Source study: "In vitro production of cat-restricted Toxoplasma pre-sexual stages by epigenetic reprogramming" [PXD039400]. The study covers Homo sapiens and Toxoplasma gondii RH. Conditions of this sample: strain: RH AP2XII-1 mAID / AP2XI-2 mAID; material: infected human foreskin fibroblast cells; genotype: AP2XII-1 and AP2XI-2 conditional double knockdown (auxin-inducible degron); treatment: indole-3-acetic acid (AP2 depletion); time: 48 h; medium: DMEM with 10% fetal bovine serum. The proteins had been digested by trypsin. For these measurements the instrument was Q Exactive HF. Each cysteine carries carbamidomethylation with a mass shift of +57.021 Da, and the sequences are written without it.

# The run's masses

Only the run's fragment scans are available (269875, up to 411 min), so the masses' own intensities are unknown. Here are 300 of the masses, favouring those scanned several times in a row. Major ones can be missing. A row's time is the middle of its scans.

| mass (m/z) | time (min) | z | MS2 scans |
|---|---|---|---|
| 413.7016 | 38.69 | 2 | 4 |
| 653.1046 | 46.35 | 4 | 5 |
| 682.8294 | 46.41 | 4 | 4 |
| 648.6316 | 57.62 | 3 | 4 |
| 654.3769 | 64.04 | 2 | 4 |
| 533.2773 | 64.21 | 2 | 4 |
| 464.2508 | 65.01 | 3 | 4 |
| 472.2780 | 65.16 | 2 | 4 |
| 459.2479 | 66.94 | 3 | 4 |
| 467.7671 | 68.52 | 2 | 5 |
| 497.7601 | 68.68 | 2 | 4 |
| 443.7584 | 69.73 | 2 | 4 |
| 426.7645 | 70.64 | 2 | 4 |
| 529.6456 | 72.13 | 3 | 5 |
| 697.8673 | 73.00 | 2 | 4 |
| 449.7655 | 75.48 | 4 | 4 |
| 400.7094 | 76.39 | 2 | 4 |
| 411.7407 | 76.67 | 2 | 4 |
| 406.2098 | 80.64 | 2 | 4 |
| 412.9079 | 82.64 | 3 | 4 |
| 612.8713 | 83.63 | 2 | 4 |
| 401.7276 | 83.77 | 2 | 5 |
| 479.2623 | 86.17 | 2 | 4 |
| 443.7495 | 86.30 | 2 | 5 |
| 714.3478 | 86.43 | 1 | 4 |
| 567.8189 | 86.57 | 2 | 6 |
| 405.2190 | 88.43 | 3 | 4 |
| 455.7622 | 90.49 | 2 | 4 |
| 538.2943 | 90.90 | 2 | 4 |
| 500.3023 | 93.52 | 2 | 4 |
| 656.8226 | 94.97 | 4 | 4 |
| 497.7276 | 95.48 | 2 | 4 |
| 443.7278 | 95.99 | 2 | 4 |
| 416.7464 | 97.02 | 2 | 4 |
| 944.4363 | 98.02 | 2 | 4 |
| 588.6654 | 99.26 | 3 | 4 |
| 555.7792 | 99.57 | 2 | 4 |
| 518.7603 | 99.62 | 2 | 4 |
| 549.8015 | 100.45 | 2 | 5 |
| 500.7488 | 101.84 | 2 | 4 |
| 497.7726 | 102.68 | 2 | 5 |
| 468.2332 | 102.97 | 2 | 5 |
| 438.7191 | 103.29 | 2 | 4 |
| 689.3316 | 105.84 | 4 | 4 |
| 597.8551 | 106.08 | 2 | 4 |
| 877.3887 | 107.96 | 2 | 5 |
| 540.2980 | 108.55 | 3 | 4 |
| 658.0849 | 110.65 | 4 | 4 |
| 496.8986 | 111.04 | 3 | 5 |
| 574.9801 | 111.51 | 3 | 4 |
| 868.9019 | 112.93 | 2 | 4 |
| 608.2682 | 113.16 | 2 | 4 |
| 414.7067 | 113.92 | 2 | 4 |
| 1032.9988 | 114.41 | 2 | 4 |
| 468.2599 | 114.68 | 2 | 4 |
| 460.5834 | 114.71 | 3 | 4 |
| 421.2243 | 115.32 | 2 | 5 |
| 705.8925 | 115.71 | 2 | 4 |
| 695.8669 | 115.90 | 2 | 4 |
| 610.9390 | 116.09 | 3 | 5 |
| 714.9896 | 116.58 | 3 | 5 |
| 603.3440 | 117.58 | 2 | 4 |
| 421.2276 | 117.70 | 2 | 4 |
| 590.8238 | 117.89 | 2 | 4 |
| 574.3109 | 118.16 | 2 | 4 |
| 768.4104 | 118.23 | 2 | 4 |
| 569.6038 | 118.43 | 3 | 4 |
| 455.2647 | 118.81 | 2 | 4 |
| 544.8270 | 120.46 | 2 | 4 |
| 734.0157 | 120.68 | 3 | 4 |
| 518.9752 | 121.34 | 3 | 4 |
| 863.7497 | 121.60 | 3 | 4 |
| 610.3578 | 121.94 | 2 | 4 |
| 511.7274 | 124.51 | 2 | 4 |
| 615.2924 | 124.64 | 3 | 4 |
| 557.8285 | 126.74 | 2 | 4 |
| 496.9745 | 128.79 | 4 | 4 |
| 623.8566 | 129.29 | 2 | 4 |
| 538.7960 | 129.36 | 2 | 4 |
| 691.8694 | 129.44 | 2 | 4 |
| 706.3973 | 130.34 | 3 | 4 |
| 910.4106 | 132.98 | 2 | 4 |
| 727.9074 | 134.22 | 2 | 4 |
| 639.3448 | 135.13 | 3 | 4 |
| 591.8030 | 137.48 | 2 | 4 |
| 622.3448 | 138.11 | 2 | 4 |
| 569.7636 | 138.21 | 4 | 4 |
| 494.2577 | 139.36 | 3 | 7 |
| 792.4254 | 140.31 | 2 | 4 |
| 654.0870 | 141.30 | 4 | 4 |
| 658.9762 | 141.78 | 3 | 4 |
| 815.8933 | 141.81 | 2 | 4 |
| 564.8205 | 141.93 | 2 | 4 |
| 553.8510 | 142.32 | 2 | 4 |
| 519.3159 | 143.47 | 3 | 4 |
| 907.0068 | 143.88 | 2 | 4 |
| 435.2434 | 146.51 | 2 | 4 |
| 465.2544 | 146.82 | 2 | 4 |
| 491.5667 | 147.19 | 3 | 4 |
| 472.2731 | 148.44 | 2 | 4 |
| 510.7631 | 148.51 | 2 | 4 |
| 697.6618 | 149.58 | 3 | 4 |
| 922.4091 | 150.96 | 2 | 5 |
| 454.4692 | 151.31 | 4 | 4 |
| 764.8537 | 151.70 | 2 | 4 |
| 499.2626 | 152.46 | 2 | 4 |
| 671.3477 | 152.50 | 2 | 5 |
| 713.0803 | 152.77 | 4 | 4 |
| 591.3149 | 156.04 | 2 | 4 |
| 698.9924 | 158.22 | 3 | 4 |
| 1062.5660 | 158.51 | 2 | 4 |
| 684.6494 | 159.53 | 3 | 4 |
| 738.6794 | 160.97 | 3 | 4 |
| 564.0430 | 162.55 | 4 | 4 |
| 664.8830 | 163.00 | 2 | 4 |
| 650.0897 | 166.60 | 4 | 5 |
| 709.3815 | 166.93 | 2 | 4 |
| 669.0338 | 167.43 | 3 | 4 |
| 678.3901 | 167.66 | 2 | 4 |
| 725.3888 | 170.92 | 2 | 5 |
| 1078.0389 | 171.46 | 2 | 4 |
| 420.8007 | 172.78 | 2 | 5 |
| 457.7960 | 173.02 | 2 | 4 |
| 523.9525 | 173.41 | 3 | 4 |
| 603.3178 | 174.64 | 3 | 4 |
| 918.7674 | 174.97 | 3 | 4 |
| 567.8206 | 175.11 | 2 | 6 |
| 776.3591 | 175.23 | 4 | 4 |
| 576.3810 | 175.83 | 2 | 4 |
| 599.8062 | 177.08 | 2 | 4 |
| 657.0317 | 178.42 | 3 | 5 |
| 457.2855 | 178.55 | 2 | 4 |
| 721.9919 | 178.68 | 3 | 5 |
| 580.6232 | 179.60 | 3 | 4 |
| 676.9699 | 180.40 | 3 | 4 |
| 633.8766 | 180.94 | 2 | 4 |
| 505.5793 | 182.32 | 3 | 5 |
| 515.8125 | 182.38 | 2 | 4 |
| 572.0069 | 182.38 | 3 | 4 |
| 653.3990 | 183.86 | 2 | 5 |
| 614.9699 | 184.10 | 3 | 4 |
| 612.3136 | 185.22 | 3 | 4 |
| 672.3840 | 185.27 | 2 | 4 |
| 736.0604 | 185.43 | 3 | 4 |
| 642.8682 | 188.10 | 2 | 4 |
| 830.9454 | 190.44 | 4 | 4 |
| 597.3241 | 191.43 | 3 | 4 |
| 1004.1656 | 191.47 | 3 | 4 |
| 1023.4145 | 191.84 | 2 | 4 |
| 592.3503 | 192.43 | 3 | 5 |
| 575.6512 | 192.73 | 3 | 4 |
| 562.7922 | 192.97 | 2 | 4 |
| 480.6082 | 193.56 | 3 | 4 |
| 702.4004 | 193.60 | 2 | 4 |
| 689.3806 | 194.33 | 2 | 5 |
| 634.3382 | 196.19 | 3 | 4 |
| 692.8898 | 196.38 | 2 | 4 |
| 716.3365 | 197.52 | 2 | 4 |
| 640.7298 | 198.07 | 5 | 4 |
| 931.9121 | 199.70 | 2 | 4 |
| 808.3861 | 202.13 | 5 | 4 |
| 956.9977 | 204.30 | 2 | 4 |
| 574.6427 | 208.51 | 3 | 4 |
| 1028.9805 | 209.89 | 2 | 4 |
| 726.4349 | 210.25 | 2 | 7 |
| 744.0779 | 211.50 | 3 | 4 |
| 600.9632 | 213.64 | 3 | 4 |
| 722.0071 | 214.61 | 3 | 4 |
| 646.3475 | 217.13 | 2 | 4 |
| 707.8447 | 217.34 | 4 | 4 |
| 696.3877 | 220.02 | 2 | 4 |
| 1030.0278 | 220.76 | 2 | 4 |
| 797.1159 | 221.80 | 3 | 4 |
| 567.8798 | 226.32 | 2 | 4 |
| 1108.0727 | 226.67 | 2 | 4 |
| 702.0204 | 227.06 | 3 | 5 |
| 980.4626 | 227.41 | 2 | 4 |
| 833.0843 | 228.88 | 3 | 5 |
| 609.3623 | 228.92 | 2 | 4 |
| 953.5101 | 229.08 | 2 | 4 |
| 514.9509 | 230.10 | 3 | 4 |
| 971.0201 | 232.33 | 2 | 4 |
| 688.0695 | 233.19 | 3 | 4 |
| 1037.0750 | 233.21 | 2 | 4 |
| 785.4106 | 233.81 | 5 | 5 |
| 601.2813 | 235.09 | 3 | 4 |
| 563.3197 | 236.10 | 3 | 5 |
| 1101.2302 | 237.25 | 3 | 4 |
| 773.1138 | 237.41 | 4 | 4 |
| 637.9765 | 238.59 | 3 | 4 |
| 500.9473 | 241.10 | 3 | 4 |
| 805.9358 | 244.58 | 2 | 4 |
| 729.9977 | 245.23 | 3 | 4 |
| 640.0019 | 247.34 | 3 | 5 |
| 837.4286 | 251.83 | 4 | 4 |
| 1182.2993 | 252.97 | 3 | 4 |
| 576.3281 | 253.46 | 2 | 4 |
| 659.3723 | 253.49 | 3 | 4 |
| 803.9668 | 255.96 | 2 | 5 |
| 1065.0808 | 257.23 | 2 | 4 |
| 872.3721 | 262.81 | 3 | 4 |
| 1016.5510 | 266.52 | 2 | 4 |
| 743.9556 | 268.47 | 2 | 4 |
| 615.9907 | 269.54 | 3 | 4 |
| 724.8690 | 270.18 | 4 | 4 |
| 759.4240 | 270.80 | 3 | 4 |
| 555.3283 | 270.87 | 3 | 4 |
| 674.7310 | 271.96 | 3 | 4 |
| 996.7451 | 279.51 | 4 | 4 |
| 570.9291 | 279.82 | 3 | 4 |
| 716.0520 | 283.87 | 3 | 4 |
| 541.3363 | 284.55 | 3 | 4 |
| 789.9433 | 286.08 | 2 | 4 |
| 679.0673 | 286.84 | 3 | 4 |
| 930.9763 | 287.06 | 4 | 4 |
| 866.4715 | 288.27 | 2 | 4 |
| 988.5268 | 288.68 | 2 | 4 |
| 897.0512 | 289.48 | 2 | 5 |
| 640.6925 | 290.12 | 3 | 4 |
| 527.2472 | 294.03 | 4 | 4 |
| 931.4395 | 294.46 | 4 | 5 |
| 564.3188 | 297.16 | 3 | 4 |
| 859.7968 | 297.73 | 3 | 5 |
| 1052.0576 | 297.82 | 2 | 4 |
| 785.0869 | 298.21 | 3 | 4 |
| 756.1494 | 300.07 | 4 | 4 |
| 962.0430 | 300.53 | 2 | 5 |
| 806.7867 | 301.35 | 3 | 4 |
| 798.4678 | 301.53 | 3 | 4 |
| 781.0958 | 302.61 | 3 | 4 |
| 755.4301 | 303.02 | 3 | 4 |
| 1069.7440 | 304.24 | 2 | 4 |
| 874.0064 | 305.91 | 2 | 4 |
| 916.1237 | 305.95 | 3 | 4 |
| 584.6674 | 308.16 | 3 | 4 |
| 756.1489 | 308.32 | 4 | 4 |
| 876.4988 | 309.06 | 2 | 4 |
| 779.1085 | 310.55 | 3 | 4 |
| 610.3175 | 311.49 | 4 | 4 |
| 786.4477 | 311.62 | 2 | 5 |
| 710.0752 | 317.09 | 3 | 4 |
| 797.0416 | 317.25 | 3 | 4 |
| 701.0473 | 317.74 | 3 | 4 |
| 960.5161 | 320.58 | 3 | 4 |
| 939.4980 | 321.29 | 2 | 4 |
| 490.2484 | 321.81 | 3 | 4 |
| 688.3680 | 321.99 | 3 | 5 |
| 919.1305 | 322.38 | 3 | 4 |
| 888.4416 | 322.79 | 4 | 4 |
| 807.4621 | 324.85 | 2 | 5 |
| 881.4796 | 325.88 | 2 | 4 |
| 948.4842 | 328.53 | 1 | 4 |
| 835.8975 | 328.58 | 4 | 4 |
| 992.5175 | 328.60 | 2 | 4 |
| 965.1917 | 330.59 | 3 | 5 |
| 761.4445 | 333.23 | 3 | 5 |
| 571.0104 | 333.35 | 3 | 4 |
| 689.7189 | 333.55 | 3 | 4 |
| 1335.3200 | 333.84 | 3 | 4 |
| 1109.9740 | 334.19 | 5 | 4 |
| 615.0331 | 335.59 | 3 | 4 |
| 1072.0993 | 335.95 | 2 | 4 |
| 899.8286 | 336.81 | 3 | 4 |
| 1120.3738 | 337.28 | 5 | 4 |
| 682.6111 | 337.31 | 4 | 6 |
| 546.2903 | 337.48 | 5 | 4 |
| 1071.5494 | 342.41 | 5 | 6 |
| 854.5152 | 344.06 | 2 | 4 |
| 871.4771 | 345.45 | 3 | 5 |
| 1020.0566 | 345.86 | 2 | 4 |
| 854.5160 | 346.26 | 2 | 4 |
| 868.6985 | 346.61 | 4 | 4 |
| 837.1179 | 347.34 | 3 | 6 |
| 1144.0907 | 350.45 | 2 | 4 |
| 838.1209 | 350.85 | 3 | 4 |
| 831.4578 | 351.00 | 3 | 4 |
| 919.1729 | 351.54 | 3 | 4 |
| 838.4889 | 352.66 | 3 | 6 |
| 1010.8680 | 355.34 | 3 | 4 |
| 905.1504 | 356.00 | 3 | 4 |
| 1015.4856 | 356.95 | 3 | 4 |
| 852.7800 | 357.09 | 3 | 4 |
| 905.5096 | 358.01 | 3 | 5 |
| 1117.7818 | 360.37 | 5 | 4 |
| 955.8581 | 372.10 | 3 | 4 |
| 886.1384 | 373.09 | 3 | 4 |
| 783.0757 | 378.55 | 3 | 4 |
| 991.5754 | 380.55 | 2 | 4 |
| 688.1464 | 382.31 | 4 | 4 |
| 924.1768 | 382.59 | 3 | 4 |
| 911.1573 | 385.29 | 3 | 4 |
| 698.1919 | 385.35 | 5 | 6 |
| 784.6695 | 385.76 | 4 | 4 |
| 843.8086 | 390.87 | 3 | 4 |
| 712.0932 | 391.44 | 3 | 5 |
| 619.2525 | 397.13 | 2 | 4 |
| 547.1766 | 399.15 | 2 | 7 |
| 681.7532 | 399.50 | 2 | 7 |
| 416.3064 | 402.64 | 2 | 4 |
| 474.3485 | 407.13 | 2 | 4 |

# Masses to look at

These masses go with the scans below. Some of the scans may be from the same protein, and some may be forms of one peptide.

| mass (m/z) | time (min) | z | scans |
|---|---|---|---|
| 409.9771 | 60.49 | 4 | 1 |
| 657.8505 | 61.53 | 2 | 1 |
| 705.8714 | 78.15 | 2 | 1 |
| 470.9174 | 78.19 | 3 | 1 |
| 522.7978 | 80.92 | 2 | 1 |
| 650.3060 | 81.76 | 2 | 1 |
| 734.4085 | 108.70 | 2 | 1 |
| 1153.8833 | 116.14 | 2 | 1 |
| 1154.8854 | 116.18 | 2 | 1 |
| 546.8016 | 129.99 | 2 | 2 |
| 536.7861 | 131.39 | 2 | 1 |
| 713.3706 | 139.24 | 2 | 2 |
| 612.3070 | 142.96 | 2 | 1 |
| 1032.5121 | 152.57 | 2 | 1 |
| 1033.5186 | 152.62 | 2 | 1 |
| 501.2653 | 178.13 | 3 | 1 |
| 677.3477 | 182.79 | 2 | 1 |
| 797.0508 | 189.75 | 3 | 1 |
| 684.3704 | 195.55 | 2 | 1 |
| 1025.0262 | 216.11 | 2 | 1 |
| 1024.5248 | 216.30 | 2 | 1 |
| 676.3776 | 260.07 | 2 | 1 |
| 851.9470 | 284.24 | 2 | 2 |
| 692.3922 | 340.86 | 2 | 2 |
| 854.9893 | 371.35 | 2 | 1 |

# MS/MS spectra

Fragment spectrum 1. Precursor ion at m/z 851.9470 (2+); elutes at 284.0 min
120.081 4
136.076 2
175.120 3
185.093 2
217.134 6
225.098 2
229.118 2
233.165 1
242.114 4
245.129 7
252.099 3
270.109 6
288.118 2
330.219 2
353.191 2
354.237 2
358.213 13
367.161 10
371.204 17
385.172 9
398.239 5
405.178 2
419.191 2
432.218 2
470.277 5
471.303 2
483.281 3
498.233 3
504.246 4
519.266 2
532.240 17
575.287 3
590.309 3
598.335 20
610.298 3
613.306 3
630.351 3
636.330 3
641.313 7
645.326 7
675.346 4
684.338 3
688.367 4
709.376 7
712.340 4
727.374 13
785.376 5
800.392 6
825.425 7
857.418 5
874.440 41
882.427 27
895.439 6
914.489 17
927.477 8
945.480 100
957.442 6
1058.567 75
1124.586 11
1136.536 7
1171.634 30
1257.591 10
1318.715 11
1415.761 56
Ranked matches:
  [+42.0106]-ASSPFLLAFEGAVHSK: very strong, 99%
Source protein: PUL domain-containing protein (TGRH88_013070, A0A7J6KBH0, Toxoplasma gondii)
Fragment matches: 120.081 imm. F; 185.093 int SP; 217.134 int PF-CO; 225.098 int HS; 245.129 int PF; 270.109 b3-H2O; 288.118 b3; 353.191 y3-H2O; 358.213 int PFL; 367.161 b4-H2O; 371.204 y3; 385.172 b4; 405.178 int AFEG; 419.191 int SSPF; 470.277 y4; 504.246 a5; 532.240 b5; 598.335 y6; 645.326 b6; 727.374 y7; 857.418 y8-NH3; 874.440 y8; 927.477 y9-H2O; 945.480 y9; 1058.567 y10; 1171.634 y11; 1318.715 y12; 1415.761 y13

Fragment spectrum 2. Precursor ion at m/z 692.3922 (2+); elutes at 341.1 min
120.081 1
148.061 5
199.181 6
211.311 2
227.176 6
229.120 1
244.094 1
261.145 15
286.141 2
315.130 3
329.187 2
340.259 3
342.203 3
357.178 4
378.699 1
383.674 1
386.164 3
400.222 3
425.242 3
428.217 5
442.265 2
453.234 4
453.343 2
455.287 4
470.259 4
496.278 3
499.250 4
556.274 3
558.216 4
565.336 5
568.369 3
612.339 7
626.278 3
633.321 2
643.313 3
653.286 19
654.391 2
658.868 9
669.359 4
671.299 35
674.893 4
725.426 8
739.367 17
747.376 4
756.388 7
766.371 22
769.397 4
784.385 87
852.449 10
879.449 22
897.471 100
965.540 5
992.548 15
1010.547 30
Ranked matches:
  IGDAAQDILLLLE: very strong, 99%
Source protein: PUL domain-containing protein (TGRH88_013070, A0A7J6KBH0, Toxoplasma gondii)
Fragment matches: 148.061 y1; 199.181 int IL-CO; 227.176 int IL; 229.120 int DI; 244.094 int QD; 261.145 y2; 286.141 b3; 315.130 int AQD; 340.259 int ILL; 342.203 int DIL; 357.178 b4; 400.222 a5; 428.217 b5; 453.343 int ILLL; 455.287 int DILL; 470.259 int QDIL; 556.274 b6; 653.286 b7-H2O; 671.299 b7; 756.388 a8; 766.371 b8-H2O; 784.385 b8; 879.449 b9-H2O; 897.471 b9; 992.548 b10-H2O; 1010.547 b10

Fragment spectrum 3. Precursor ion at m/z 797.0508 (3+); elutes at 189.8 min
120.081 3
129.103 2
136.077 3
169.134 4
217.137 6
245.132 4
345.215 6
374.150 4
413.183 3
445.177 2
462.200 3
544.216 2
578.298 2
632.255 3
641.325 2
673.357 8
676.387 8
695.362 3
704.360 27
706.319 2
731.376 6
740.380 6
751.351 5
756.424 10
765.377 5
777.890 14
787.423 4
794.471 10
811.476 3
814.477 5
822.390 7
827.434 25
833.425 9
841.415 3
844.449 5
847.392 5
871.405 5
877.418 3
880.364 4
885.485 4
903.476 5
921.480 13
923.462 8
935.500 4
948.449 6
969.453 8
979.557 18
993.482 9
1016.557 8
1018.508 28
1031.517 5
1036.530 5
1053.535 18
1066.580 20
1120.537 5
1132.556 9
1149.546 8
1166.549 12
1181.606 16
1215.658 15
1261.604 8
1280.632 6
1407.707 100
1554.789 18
Ranked matches:
  IMEFDAQFPEDSPAHLTALEK: strong, 90%
Source protein: PUL domain-containing protein (TGRH88_013070, A0A7J6KBH0, Toxoplasma gondii)
Fragment matches: 120.081 imm. F; 129.103 y1-H2O; 217.137 a2; 245.132 b2; 462.200 int FDAQ; 695.362 y13-H2O++; 704.360 y13++; 777.890 y14++; 811.476 y7; 833.425 y15-NH3++; 979.557 y9; 1066.580 y10; 1181.606 y11; 1407.707 y13; 1554.789 y14

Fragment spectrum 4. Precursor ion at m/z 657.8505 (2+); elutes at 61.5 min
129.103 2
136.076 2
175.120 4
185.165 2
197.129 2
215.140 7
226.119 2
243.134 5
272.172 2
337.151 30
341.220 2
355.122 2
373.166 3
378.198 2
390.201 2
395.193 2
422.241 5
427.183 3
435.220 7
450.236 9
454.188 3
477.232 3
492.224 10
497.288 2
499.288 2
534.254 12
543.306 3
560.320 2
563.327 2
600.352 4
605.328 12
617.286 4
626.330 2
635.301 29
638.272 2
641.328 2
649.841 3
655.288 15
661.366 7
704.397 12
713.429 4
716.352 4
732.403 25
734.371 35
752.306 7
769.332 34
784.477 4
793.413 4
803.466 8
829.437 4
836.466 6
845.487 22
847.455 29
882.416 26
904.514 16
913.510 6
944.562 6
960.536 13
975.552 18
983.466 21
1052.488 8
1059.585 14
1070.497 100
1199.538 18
Ranked matches:
  EPQLLVTGSQDK: very strong, 99%
Source protein: PUL domain-containing protein (TGRH88_013070, A0A7J6KBH0, Toxoplasma gondii)
Fragment matches: 129.103 y1-H2O; 337.151 b3-H2O; 390.201 y3; 450.236 b4-H2O; 477.232 y4; 534.254 y5; 617.286 y6-H2O; 635.301 y6; 734.371 y7; 847.455 y8; 960.536 y9
Further peaks fit a co-eluting peptide: LESTLNYGMER (2+, m/z 656.82): 175.120 y1; 243.134 b2; 492.224 y4; 655.288 y5; 769.332 y6; 882.416 y7; 983.466 y8; 1070.497 y9; 1199.538 y10

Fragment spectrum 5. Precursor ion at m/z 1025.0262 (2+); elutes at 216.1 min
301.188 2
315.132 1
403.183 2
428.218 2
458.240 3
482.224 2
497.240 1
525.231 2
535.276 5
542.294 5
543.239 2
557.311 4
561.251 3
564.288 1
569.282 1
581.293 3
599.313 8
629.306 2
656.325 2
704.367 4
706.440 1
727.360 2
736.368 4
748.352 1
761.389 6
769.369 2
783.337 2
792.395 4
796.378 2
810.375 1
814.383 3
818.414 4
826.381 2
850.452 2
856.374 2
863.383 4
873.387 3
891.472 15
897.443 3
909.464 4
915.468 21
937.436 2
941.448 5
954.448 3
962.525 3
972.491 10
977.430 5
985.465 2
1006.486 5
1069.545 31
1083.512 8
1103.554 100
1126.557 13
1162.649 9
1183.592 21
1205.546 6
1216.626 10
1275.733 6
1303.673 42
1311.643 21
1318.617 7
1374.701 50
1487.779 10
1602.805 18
Ranked matches:
  SASSIDIASLPDVSQMASIR isolated at M+1: strong, 90%
Source protein: PUL domain-containing protein (TGRH88_013070, A0A7J6KBH0, Toxoplasma gondii)
Fragment matches: 315.132 b4-H2O; 403.183 int SSID; 428.218 b5-H2O; 543.239 b6-H2O; 561.251 b6; 656.325 b7-H2O; 727.360 b8-H2O; 792.395 y7; 814.383 b9-H2O; 891.472 y8; 972.491 y19-NH3++; 1006.486 y9; 1103.554 y10; 1216.626 y11; 1303.673 y12; 1374.701 y13; 1487.779 y14; 1602.805 y15

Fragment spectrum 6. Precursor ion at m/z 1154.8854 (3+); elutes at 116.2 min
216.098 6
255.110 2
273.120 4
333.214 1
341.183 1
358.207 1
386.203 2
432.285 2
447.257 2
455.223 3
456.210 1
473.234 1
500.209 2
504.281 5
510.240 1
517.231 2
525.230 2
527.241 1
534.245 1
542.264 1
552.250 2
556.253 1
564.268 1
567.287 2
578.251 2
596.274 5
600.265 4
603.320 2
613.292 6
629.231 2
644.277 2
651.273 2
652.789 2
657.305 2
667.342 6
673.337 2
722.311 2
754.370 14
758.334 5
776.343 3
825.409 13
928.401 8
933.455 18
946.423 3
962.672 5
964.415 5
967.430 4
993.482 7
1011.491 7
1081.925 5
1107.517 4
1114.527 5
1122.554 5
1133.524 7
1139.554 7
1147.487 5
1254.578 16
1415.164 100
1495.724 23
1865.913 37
Ranked matches:
  NTGLSSAPSSSSATSASTPASDLKDQWASYGGGVSK isolated at M+3: strong, 90%
Source protein: PUL domain-containing protein (TGRH88_013070, A0A7J6KBH0, Toxoplasma gondii)
Fragment matches: 216.098 b2; 255.110 b3-H2O; 273.120 b3; 333.214 y3; 358.207 a4; 386.203 b4; 447.257 y5; 455.223 b5-H2O; 456.210 b5-NH3; 473.234 b5; 504.281 y6; 542.264 b6-H2O; 613.292 b7-H2O; 667.342 y7; 754.370 y8; 825.409 y9; 933.455 y18++; 993.482 y10-H2O; 1011.491 y10; 1139.554 y11; 1254.578 y12; 1415.164 y29++; 1865.913 y18

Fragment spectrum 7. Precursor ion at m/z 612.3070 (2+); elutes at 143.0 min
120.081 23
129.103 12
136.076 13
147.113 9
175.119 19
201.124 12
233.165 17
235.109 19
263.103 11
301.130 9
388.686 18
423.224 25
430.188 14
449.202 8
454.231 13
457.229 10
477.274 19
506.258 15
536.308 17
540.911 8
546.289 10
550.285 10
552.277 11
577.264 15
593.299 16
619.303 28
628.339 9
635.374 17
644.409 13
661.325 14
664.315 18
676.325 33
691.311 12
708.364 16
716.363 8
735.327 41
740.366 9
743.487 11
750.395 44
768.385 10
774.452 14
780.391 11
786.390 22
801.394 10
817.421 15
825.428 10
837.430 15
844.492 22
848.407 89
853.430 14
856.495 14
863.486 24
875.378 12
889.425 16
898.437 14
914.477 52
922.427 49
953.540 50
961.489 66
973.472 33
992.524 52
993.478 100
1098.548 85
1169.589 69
Ranked matches:
  ACELDVIFEK: strong, 90%
Source protein: PUL domain-containing protein (TGRH88_013070, A0A7J6KBH0, Toxoplasma gondii)
Fragment matches: 120.081 imm. F; 129.103 y1-H2O; 147.113 y1; 423.224 y3; 536.308 y4; 635.374 y5; 750.395 y6; 801.394 b7; 863.486 y7; 992.524 y8

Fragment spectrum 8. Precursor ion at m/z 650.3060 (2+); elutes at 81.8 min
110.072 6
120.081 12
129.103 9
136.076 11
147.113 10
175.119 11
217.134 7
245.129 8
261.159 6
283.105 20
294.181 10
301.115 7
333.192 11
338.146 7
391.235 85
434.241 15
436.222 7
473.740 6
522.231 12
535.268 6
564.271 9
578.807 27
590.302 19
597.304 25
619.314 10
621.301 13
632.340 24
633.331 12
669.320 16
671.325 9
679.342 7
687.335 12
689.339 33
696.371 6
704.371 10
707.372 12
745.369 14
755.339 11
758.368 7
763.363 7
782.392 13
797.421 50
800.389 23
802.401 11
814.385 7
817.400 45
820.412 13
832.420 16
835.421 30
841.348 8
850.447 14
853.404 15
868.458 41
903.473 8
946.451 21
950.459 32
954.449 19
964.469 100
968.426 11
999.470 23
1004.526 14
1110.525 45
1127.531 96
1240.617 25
Ranked matches:
  EGNMATVYTWK: very strong, 99%
Source protein: PUL domain-containing protein (TGRH88_013070, A0A7J6KBH0, Toxoplasma gondii)
Fragment matches: 129.103 y1-H2O; 136.076 imm. Y; 147.113 y1; 283.105 b3-H2O; 301.115 b3; 333.192 y2; 434.241 y3; 597.304 y4; 679.342 y5-NH3; 696.371 y5; 797.421 y6; 850.447 y7-H2O; 868.458 y7
Further peaks fit a co-eluting peptide: QSLTSSTLYFQCRPEK (3+, m/z 648.99): 689.339 y5; 817.400 y6; 964.469 y7; 1127.531 y8; 1240.617 y9

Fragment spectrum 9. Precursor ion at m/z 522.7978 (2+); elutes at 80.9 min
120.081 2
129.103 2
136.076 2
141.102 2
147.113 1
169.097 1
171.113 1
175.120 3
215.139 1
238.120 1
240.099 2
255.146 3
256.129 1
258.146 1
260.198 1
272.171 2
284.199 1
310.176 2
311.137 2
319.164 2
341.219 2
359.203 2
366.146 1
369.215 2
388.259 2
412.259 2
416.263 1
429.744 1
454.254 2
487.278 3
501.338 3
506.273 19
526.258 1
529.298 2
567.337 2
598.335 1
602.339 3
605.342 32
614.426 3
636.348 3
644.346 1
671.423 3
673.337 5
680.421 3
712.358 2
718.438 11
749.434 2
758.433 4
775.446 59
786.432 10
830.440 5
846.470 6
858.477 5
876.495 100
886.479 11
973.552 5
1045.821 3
Ranked matches:
  APTGLVFSPR: very strong, 99%
Source protein: PUL domain-containing protein (TGRH88_013070, A0A7J6KBH0, Toxoplasma gondii)
Fragment matches: 120.081 imm. F; 141.102 a2; 169.097 b2; 171.113 int GL; 175.120 y1; 238.120 int PTG-H2O; 255.146 y2-NH3; 256.129 int PTG; 272.171 y2; 359.203 y3; 369.215 int PTGL; 429.744 y8-H2O++; 487.278 y9++; 506.273 y4; 605.342 y5; 775.446 y7; 858.477 y8-H2O; 876.495 y8; 973.552 y9

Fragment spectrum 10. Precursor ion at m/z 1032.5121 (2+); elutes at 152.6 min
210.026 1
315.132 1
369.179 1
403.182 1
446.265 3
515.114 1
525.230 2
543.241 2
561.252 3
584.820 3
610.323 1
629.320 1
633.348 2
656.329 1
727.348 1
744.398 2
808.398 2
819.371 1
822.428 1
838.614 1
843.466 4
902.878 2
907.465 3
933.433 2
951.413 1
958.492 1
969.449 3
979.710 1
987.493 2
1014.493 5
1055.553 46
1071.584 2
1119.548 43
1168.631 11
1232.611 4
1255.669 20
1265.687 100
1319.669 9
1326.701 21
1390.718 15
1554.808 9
Ranked matches:
  SASSIDIASLPDVSQM[+15.9949]ASIR: strong, 90%
Source protein: PUL domain-containing protein (TGRH88_013070, A0A7J6KBH0, Toxoplasma gondii)
Fragment matches: 315.132 b4-H2O; 403.182 int SSID; 446.265 y4; 543.241 b6-H2O; 561.252 b6; 656.329 b7-H2O; 727.348 b8-H2O; 744.398 y7-CH4SO; 808.398 y7; 843.466 y8-CH4SO; 907.465 y8; 958.492 y9-CH4SO; 1055.553 y10-CH4SO; 1119.548 y10; 1168.631 y11-CH4SO; 1232.611 y11; 1255.669 y12-CH4SO; 1319.669 y12; 1326.701 y13-CH4SO; 1390.718 y13; 1554.808 y15-CH4SO

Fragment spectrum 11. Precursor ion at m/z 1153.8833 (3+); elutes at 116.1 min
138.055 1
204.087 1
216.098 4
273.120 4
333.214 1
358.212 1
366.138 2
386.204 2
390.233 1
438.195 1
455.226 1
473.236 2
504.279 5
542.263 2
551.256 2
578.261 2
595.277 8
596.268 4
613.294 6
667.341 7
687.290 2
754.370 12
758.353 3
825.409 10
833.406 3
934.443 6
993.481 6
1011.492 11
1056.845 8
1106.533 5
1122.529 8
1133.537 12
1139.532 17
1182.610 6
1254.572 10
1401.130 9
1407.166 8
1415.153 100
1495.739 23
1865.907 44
Ranked matches:
  NTGLSSAPSSSSATSASTPASDLKDQWASYGGGVSK: strong, 90%
Source protein: PUL domain-containing protein (TGRH88_013070, A0A7J6KBH0, Toxoplasma gondii)
Fragment matches: 216.098 b2; 273.120 b3; 333.214 y3; 386.204 b4; 390.233 y4; 455.226 b5-H2O; 473.236 b5; 504.279 y6; 542.263 b6-H2O; 613.294 b7-H2O; 667.341 y7; 754.370 y8; 825.409 y9; 993.481 y10-H2O; 1011.492 y10; 1106.533 y22++; 1122.529 y11-NH3; 1254.572 y12; 1415.153 y29++; 1495.739 y14; 1865.907 y18

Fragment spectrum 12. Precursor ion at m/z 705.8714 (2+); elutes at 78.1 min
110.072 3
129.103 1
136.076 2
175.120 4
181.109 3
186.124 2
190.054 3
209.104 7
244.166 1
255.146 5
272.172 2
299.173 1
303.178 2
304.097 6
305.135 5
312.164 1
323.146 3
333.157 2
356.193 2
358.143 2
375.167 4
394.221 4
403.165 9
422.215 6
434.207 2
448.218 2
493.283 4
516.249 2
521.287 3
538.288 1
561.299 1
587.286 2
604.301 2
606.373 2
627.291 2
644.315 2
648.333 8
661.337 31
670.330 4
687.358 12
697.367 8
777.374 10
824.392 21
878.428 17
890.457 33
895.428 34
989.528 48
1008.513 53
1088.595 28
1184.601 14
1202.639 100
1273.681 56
Ranked matches:
  HANVVLESLASDR: very strong, 99%
Source protein: PUL domain-containing protein (TGRH88_013070, A0A7J6KBH0, Toxoplasma gondii)
Fragment matches: 110.072 imm. H; 175.120 y1; 181.109 a2; 209.104 b2; 305.135 b3-H2O; 323.146 b3; 394.221 a4; 422.215 b4; 448.218 y4; 521.287 b5; 561.299 y5; 648.333 y6; 697.367 precursor-NH3++; 777.374 y7; 890.457 y8; 989.528 y9; 1088.595 y10; 1202.639 y11; 1273.681 y12

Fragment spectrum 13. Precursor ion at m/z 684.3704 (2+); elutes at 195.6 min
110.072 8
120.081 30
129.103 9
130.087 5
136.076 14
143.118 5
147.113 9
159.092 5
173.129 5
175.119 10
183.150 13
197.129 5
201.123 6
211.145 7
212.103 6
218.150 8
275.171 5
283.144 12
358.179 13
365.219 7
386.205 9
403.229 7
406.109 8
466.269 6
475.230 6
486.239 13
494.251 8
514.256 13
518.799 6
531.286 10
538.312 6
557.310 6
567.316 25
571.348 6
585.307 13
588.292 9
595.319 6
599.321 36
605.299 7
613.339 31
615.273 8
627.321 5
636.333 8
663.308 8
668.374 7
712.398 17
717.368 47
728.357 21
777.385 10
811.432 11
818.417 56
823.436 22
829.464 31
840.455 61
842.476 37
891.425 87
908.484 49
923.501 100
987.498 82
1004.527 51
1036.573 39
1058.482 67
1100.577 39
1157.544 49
Ranked matches:
  VAPLM[+15.9949]QVFTFAK: strong, 90%
Source protein: PUL domain-containing protein (TGRH88_013070, A0A7J6KBH0, Toxoplasma gondii)
Fragment matches: 120.081 imm. F; 129.103 y1-H2O; 130.087 y1-NH3; 143.118 a2; 147.113 y1; 201.123 y2-NH3; 218.150 y2; 358.179 int PLM[+15.9949]; 365.219 y3; 466.269 y4; 486.239 int PLM[+15.9949]Q; 494.251 y8++; 585.307 int PLM[+15.9949]QV; 595.319 y5-H2O; 599.321 y10++; 613.339 y5; 712.398 y6; 823.436 y7-NH3; 840.455 y7; 923.501 y8-CH4SO; 987.498 y8; 1100.577 y9

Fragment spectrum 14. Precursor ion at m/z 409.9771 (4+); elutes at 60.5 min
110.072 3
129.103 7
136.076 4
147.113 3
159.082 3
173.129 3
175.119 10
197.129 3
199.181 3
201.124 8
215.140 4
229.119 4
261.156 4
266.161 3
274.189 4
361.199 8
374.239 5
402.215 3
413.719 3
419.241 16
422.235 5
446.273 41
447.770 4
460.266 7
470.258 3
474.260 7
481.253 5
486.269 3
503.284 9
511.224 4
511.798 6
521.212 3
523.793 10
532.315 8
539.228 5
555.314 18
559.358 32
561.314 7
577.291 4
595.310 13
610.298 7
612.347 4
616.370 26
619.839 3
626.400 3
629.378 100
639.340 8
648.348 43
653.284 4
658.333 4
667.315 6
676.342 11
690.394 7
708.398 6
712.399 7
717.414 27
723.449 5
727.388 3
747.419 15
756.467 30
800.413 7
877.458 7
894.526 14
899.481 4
Ranked matches:
  VEIGESGAHKPLPFR: very strong, 99%
Source protein: PUL domain-containing protein (TGRH88_013070, A0A7J6KBH0, Toxoplasma gondii)
Fragment matches: 110.072 imm. H; 175.119 y1; 201.124 a2; 229.119 b2; 266.161 int HK; 402.215 y3-NH3; 419.241 y3; 447.770 y7++; 470.258 y13+++; 503.284 y9-NH3++; 511.798 y9++; 555.314 y10++; 612.347 y5-NH3; 619.839 y11++; 629.378 y5; 639.340 y12-H2O++; 648.348 y12++; 894.526 y7

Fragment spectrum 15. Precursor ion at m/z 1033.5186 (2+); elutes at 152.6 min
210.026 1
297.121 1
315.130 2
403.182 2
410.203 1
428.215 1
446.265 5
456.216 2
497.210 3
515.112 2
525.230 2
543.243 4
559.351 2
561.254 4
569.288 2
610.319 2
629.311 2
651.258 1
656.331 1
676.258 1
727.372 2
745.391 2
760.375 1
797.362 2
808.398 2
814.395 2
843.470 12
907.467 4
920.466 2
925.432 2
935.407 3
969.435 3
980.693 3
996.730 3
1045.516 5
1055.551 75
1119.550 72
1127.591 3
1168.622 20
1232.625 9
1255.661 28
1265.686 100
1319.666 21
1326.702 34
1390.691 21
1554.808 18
Ranked matches:
  SASSIDIASLPDVSQM[+15.9949]ASIR isolated at M+2: strong, 90%
Source protein: PUL domain-containing protein (TGRH88_013070, A0A7J6KBH0, Toxoplasma gondii)
Fragment matches: 315.130 b4-H2O; 403.182 int SSID; 428.215 b5-H2O; 446.265 y4; 543.243 b6-H2O; 561.254 b6; 656.331 b7-H2O; 727.372 b8-H2O; 808.398 y7; 814.395 b9-H2O; 843.470 y8-CH4SO; 907.467 y8; 1055.551 y10-CH4SO; 1119.550 y10; 1232.625 y11; 1255.661 y12-CH4SO; 1319.666 y12; 1326.702 y13-CH4SO; 1390.691 y13; 1554.808 y15-CH4SO

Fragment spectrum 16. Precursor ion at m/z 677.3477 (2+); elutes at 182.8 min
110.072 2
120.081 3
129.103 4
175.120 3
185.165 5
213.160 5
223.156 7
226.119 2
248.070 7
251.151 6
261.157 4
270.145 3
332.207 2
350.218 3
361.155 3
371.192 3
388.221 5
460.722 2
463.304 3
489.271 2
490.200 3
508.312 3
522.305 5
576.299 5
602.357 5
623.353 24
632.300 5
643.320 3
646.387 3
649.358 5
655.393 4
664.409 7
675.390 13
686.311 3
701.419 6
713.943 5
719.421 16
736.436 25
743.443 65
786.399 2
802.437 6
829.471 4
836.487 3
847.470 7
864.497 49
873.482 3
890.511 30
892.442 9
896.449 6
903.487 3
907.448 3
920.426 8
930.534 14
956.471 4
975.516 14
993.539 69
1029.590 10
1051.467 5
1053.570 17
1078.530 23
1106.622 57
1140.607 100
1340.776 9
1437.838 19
Ranked matches:
  SCLEQITSFIR: very strong, 99%
Source protein: PUL domain-containing protein (TGRH88_013070, A0A7J6KBH0, Toxoplasma gondii)
Fragment matches: 120.081 imm. F; 175.120 y1; 248.070 b2; 361.155 b3; 371.192 int LEQ; 490.200 b4; 522.305 y4; 623.353 y5; 736.436 y6; 847.470 y7-NH3; 864.497 y7; 993.539 y8; 1106.622 y9
Further peaks fit a co-eluting peptide: HIVLKPPTIVTQVIEVNK (3+, m/z 676.75): 251.151 b2; 261.157 y2; 350.218 b3; 463.304 b4; 489.271 y4; 701.419 y6; 930.534 y8; 1029.590 y9; 1340.776 y12; 1437.838 y13

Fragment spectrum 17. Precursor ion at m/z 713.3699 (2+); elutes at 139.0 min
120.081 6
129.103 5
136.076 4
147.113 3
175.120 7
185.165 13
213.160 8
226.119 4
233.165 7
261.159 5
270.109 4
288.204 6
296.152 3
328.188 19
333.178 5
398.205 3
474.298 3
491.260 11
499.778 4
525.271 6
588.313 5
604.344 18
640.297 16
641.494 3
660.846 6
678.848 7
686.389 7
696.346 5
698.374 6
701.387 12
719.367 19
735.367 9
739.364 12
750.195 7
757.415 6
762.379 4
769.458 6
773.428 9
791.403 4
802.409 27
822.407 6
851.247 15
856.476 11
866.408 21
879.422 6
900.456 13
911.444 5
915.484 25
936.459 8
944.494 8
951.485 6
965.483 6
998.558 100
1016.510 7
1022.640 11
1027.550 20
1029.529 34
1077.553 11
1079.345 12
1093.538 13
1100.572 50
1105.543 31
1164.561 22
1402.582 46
Ranked matches:
  FLANLM[+15.9949]DLTTNR isolated at M+1: very strong, 99%
Source protein: PUL domain-containing protein (TGRH88_013070, A0A7J6KBH0, Toxoplasma gondii)
Fragment matches: 120.081 imm. F; 175.120 y1; 233.165 a2; 261.159 b2; 491.260 y4; 604.344 y5; 719.367 y6; 802.409 y7-CH4SO; 866.408 y7; 1093.538 y9; 1100.572 y10-CH4SO; 1164.561 y10

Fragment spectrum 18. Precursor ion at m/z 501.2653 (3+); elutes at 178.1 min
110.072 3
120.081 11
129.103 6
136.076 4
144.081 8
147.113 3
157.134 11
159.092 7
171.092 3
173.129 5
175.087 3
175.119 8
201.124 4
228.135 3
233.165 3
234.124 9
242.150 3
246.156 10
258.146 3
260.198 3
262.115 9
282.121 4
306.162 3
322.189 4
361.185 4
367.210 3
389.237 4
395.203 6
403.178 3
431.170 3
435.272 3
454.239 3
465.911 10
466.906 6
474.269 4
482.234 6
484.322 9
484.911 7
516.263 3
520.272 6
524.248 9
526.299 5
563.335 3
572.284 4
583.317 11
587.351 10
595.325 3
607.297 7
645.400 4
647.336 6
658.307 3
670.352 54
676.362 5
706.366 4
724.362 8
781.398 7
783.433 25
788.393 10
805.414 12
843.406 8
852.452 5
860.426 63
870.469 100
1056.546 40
Ranked matches:
  ALNFWSISGHLEK: very strong, 99%
Source protein: PUL domain-containing protein (TGRH88_013070, A0A7J6KBH0, Toxoplasma gondii)
Fragment matches: 110.072 imm. H; 120.081 imm. F; 129.103 y1-H2O; 147.113 y1; 157.134 a2; 159.092 imm. W; 173.129 int SI-CO; 201.124 int SI; 228.135 int LN; 258.146 y2-H2O; 282.121 int SGH; 389.237 y3; 395.203 int ISGH; 520.272 y9-NH3++; 526.299 y4; 583.317 y5; 670.352 y6; 783.433 y7; 852.452 y8-H2O; 870.469 y8; 1056.546 y9

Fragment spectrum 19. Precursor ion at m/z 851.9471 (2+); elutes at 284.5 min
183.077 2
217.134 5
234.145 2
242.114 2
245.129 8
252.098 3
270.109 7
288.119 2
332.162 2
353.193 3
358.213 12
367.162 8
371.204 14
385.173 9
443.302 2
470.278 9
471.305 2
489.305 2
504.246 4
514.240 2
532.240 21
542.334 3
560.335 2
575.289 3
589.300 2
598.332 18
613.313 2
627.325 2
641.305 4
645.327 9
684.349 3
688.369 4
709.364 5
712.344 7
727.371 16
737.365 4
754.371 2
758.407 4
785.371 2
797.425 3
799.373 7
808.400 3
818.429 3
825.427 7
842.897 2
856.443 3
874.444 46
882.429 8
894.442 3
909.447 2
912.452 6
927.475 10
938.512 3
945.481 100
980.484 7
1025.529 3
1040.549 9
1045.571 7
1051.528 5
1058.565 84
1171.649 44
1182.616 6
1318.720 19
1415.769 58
Same precursor as scan 1. Recurring here: that scan's y6, y7, y8, y9, y10, y11, y12 and y13.
Ranked matches:
  [+42.0106]-ASSPFLLAFEGAVHSK: very strong, 99%
Source protein: PUL domain-containing protein (TGRH88_013070, A0A7J6KBH0, Toxoplasma gondii)
Fragment matches: 183.077 b2-H2O; 217.134 int PF-CO; 234.145 y2; 245.129 int PF; 270.109 b3-H2O; 288.119 b3; 332.162 int SPF; 353.193 y3-H2O; 358.213 int PFL; 367.162 b4-H2O; 371.204 y3; 385.173 b4; 470.278 y4; 504.246 a5; 532.240 b5; 542.334 int PFLLA; 598.332 y6; 645.327 b6; 709.364 y7-H2O; 727.371 y7; 758.407 b7; 874.444 y8; 927.475 y9-H2O; 945.481 y9; 1040.549 y10-H2O; 1058.565 y10; 1171.649 y11; 1318.720 y12; 1415.769 y13

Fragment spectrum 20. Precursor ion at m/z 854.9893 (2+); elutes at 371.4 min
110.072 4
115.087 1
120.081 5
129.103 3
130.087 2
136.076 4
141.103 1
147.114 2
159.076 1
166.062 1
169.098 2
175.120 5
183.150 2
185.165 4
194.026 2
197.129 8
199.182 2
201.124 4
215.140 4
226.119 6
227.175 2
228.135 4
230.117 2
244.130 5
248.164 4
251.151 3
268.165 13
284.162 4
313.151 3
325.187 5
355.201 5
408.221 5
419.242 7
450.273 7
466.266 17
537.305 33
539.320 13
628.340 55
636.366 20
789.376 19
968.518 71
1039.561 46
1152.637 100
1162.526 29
Ranked matches:
  LTAASLLANFAVAFATK: very strong, 99%
Source protein: PUL domain-containing protein (TGRH88_013070, A0A7J6KBH0, Toxoplasma gondii)
Fragment matches: 120.081 imm. F; 129.103 y1-H2O; 130.087 y1-NH3; 147.114 y1; 159.076 int AS; 197.129 b2-H2O; 199.182 int LL-CO; 201.124 int SL; 215.140 b2; 226.119 int TAA-H2O; 227.175 int LL; 244.130 int TAA; 248.164 y2; 268.165 b3-H2O; 466.266 y4; 537.305 y5; 539.320 b6-H2O; 636.366 y6; 968.518 y9; 1039.561 y10; 1152.637 y11

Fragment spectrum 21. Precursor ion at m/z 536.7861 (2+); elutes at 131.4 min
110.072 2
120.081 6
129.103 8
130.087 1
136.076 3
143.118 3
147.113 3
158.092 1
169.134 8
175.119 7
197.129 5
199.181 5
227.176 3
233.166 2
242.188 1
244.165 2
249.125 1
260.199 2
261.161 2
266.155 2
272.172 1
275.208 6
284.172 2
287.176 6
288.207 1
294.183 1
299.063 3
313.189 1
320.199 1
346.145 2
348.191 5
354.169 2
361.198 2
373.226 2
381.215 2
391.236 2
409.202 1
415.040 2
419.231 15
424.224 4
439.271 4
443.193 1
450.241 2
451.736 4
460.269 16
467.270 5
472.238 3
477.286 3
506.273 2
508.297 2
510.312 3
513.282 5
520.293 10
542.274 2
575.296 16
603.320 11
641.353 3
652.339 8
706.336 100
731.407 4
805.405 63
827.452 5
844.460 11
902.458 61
Ranked matches:
  AVPVMDVWR: very strong, 99%
Source protein: PUL domain-containing protein (TGRH88_013070, A0A7J6KBH0, Toxoplasma gondii)
Fragment matches: 143.118 a2; 158.092 y1-NH3; 169.134 int VP-CO; 175.119 y1; 197.129 int VP; 346.145 int VMD; 361.198 y2; 443.193 int PVMD; 451.736 y7++; 460.269 y3; 575.296 y4; 706.336 y5; 805.405 y6; 902.458 y7

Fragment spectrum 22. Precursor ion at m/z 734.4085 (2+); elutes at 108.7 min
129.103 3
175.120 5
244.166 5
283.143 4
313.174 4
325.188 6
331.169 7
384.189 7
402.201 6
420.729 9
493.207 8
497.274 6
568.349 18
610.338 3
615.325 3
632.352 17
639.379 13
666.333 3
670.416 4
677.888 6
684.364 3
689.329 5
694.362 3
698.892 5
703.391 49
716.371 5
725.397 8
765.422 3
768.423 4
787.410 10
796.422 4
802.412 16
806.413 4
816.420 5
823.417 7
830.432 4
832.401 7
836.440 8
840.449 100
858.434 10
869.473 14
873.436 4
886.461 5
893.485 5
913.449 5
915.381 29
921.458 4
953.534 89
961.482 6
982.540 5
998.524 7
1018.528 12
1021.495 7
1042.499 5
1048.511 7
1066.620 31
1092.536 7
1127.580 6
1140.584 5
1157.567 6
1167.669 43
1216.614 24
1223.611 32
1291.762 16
Ranked matches:
  ATQTLLHAATVWR: very strong, 99%
Source protein: PUL domain-containing protein (TGRH88_013070, A0A7J6KBH0, Toxoplasma gondii)
Fragment matches: 175.120 y1; 283.143 b3-H2O; 384.189 b4-H2O; 402.201 b4; 420.729 y7++; 497.274 b5-H2O; 615.325 y5-NH3; 632.352 y5; 698.892 y12++; 703.391 y6; 765.422 b7; 823.417 y7-NH3; 840.449 y7; 953.534 y8; 1066.620 y9; 1167.669 y10

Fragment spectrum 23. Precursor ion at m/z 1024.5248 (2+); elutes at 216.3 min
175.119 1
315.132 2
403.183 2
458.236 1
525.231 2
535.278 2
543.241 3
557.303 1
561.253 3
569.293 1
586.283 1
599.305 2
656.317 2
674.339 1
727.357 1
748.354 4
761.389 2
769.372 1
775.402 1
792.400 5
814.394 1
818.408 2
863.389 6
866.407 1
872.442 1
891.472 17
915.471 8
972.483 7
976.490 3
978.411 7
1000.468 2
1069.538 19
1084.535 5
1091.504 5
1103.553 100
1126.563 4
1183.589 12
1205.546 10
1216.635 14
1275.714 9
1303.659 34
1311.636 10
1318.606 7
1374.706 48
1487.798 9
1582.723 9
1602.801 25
Against scan 10, this peptide measures about 15.97 Da lighter. Recurring here: that scan's b6. Shifted by that mass: that scan's y8 to 891.472, y10 to 1103.553, y11 to 1216.635.
Ranked matches:
  SASSIDIASLPDVSQMASIR: strong, 90%
Source protein: PUL domain-containing protein (TGRH88_013070, A0A7J6KBH0, Toxoplasma gondii)
Fragment matches: 175.119 y1; 315.132 b4-H2O; 403.183 int SSID; 543.241 b6-H2O; 561.253 b6; 656.317 b7-H2O; 674.339 b7; 727.357 b8-H2O; 792.400 y7; 814.394 b9-H2O; 891.472 y8; 972.483 y19-NH3++; 1103.553 y10; 1216.635 y11; 1303.659 y12; 1374.706 y13; 1487.798 y14; 1602.801 y15

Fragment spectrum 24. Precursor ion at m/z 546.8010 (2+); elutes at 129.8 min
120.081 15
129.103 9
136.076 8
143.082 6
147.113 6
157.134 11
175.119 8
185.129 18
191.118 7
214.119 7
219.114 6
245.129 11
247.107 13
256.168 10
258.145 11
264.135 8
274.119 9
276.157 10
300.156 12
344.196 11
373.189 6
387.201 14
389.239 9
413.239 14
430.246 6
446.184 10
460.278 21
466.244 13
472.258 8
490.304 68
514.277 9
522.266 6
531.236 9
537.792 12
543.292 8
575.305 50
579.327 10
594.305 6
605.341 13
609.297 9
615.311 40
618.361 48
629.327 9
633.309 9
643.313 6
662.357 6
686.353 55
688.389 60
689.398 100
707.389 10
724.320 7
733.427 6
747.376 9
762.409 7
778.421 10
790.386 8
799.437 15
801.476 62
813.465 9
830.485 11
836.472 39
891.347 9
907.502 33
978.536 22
Ranked matches:
  QYLLDALEK: very strong, 99%
Source protein: PUL domain-containing protein (TGRH88_013070, A0A7J6KBH0, Toxoplasma gondii)
Fragment matches: 129.103 y1-H2O; 136.076 imm. Y; 147.113 y1; 258.145 y2-H2O; 264.135 a2; 274.119 b2-H2O; 276.157 y2; 300.156 int LDA; 387.201 b3-H2O; 389.239 y3; 413.239 int LLDA; 460.278 y4; 537.792 precursor-H2O++; 575.305 y5; 615.311 b5-H2O; 686.353 b6-H2O; 688.389 y6; 799.437 b7-H2O; 801.476 y7

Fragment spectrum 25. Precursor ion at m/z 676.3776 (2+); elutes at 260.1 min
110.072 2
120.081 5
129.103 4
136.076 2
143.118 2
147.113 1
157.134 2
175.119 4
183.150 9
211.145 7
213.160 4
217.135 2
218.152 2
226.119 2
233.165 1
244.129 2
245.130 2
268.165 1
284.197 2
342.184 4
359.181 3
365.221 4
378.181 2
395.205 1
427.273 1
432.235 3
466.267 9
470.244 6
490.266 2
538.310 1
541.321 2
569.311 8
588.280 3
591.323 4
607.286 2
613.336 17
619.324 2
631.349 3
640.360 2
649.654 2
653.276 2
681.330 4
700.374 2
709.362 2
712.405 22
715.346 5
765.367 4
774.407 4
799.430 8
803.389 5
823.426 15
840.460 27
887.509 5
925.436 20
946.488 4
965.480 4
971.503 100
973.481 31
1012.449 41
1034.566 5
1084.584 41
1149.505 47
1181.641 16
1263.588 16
Compared with scan 13, the neutral mass is about 15.99 Da lighter. The peaks in common include scan 13's y1, y2, y3, y4, y5, y6 and y7. Shifted by that mass, divided by the ion's charge: that scan's y8 to 971.503, y9 to 1084.584, y10++ to 591.323.
Ranked matches:
  VAPLMQVFTFAK: very strong, 99%
Source protein: PUL domain-containing protein (TGRH88_013070, A0A7J6KBH0, Toxoplasma gondii)
Fragment matches: 120.081 imm. F; 129.103 y1-H2O; 143.118 a2; 147.113 y1; 183.150 int PL-CO; 211.145 int PL; 218.152 y2; 268.165 b3; 342.184 int PLM; 365.221 y3; 466.267 y4; 470.244 int PLMQ; 569.311 int PLMQV; 591.323 y10++; 613.336 y5; 712.405 y6; 840.460 y7; 971.503 y8; 1084.584 y9; 1181.641 y10
Further peaks fit a co-eluting peptide: VLALLDKPPFLTQLHSCFQTVDR (4+, m/z 675.37): 175.119 y1; 213.160 b2; 284.197 b3; 490.266 y4; 1012.449 y8; 1149.505 y9

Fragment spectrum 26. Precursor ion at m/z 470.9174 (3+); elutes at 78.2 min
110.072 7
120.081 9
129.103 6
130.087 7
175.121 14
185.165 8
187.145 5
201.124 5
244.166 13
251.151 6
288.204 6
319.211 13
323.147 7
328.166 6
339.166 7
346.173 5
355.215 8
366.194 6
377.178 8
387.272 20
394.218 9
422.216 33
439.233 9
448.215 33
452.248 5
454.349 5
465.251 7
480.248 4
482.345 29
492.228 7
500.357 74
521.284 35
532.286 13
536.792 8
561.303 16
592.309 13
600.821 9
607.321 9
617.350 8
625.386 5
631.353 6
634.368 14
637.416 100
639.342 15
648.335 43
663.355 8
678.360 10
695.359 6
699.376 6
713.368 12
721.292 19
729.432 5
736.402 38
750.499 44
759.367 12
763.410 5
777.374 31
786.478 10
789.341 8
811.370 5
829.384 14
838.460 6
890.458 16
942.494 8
Same neutral mass as scan 12, in a different charge state and at about the same time. Recurring here: scan 12's b4, b5, y1, y4, y5, y6, y7 and y8.
Ranked matches:
  HANVVLESLASDR: very strong, 99%
Source protein: PUL domain-containing protein (TGRH88_013070, A0A7J6KBH0, Toxoplasma gondii)
Fragment matches: 110.072 imm. H; 175.121 y1; 323.147 b3; 377.178 y3; 394.218 a4; 422.216 b4; 448.215 y4; 521.284 b5; 561.303 y5; 634.368 b6; 648.335 y6; 759.367 y7-H2O; 763.410 b7; 777.374 y7; 890.458 y8

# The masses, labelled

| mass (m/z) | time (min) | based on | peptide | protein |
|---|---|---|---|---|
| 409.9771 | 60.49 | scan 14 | VEIGESGAHKPLPFR | PUL domain-containing protein (A0A7J6KBH0) |
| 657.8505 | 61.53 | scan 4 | EPQLLVTGSQDK | PUL domain-containing protein (A0A7J6KBH0) |
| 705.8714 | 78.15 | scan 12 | HANVVLESLASDR | PUL domain-containing protein (A0A7J6KBH0) |
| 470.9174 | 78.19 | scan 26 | HANVVLESLASDR | PUL domain-containing protein (A0A7J6KBH0) |
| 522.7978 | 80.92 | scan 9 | APTGLVFSPR | PUL domain-containing protein (A0A7J6KBH0) |
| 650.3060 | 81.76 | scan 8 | EGNMATVYTWK | PUL domain-containing protein (A0A7J6KBH0) |
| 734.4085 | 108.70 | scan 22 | ATQTLLHAATVWR | PUL domain-containing protein (A0A7J6KBH0) |
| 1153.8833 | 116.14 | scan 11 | NTGLSSAPSSSSATSASTPASDLKDQWASYGGGVSK | PUL domain-containing protein (A0A7J6KBH0) |
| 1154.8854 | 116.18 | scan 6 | NTGLSSAPSSSSATSASTPASDLKDQWASYGGGVSK isolated at M+3 | PUL domain-containing protein (A0A7J6KBH0) |
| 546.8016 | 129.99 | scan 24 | QYLLDALEK | PUL domain-containing protein (A0A7J6KBH0) |
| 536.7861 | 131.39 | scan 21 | AVPVMDVWR | PUL domain-containing protein (A0A7J6KBH0) |
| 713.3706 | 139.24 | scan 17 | FLANLM[+15.9949]DLTTNR isolated at M+1 | PUL domain-containing protein (A0A7J6KBH0) |
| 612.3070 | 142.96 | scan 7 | ACELDVIFEK | PUL domain-containing protein (A0A7J6KBH0) |
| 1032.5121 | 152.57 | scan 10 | SASSIDIASLPDVSQM[+15.9949]ASIR | PUL domain-containing protein (A0A7J6KBH0) |
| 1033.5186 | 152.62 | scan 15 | SASSIDIASLPDVSQM[+15.9949]ASIR isolated at M+2 | PUL domain-containing protein (A0A7J6KBH0) |
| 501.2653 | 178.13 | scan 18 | ALNFWSISGHLEK | PUL domain-containing protein (A0A7J6KBH0) |
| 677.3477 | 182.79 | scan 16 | SCLEQITSFIR | PUL domain-containing protein (A0A7J6KBH0) |
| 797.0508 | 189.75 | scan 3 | IMEFDAQFPEDSPAHLTALEK | PUL domain-containing protein (A0A7J6KBH0) |
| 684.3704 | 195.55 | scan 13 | VAPLM[+15.9949]QVFTFAK | PUL domain-containing protein (A0A7J6KBH0) |
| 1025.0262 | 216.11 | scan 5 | SASSIDIASLPDVSQMASIR isolated at M+1 | PUL domain-containing protein (A0A7J6KBH0) |
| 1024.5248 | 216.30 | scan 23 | SASSIDIASLPDVSQMASIR | PUL domain-containing protein (A0A7J6KBH0) |
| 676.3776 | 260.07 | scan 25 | VAPLMQVFTFAK | PUL domain-containing protein (A0A7J6KBH0) |
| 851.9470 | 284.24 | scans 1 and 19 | [+42.0106]-ASSPFLLAFEGAVHSK | PUL domain-containing protein (A0A7J6KBH0) |
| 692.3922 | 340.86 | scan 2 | IGDAAQDILLLLE | PUL domain-containing protein (A0A7J6KBH0) |
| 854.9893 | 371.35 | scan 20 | LTAASLLANFAVAFATK | PUL domain-containing protein (A0A7J6KBH0) |

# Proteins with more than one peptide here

- Scans 1, 2, 3, 4, 5, 6, 7, 8, 9, 10, 11, 12, 13, 14, 15, 16, 17, 18, 19, 20, 21, 22, 23, 24, 25 and 26: 19 peptides of PUL domain-containing protein (TGRH88_013070, A0A7J6KBH0, Toxoplasma gondii). These scans cover residues 2-17, 70-79, 241-265, 368-380, 432-451, 462-472, 511-525, 546-556, 558-605, 615-644, 657-666, 675-683, 733-744, 750-762, 773-789 and 864-876 of its 876 residues.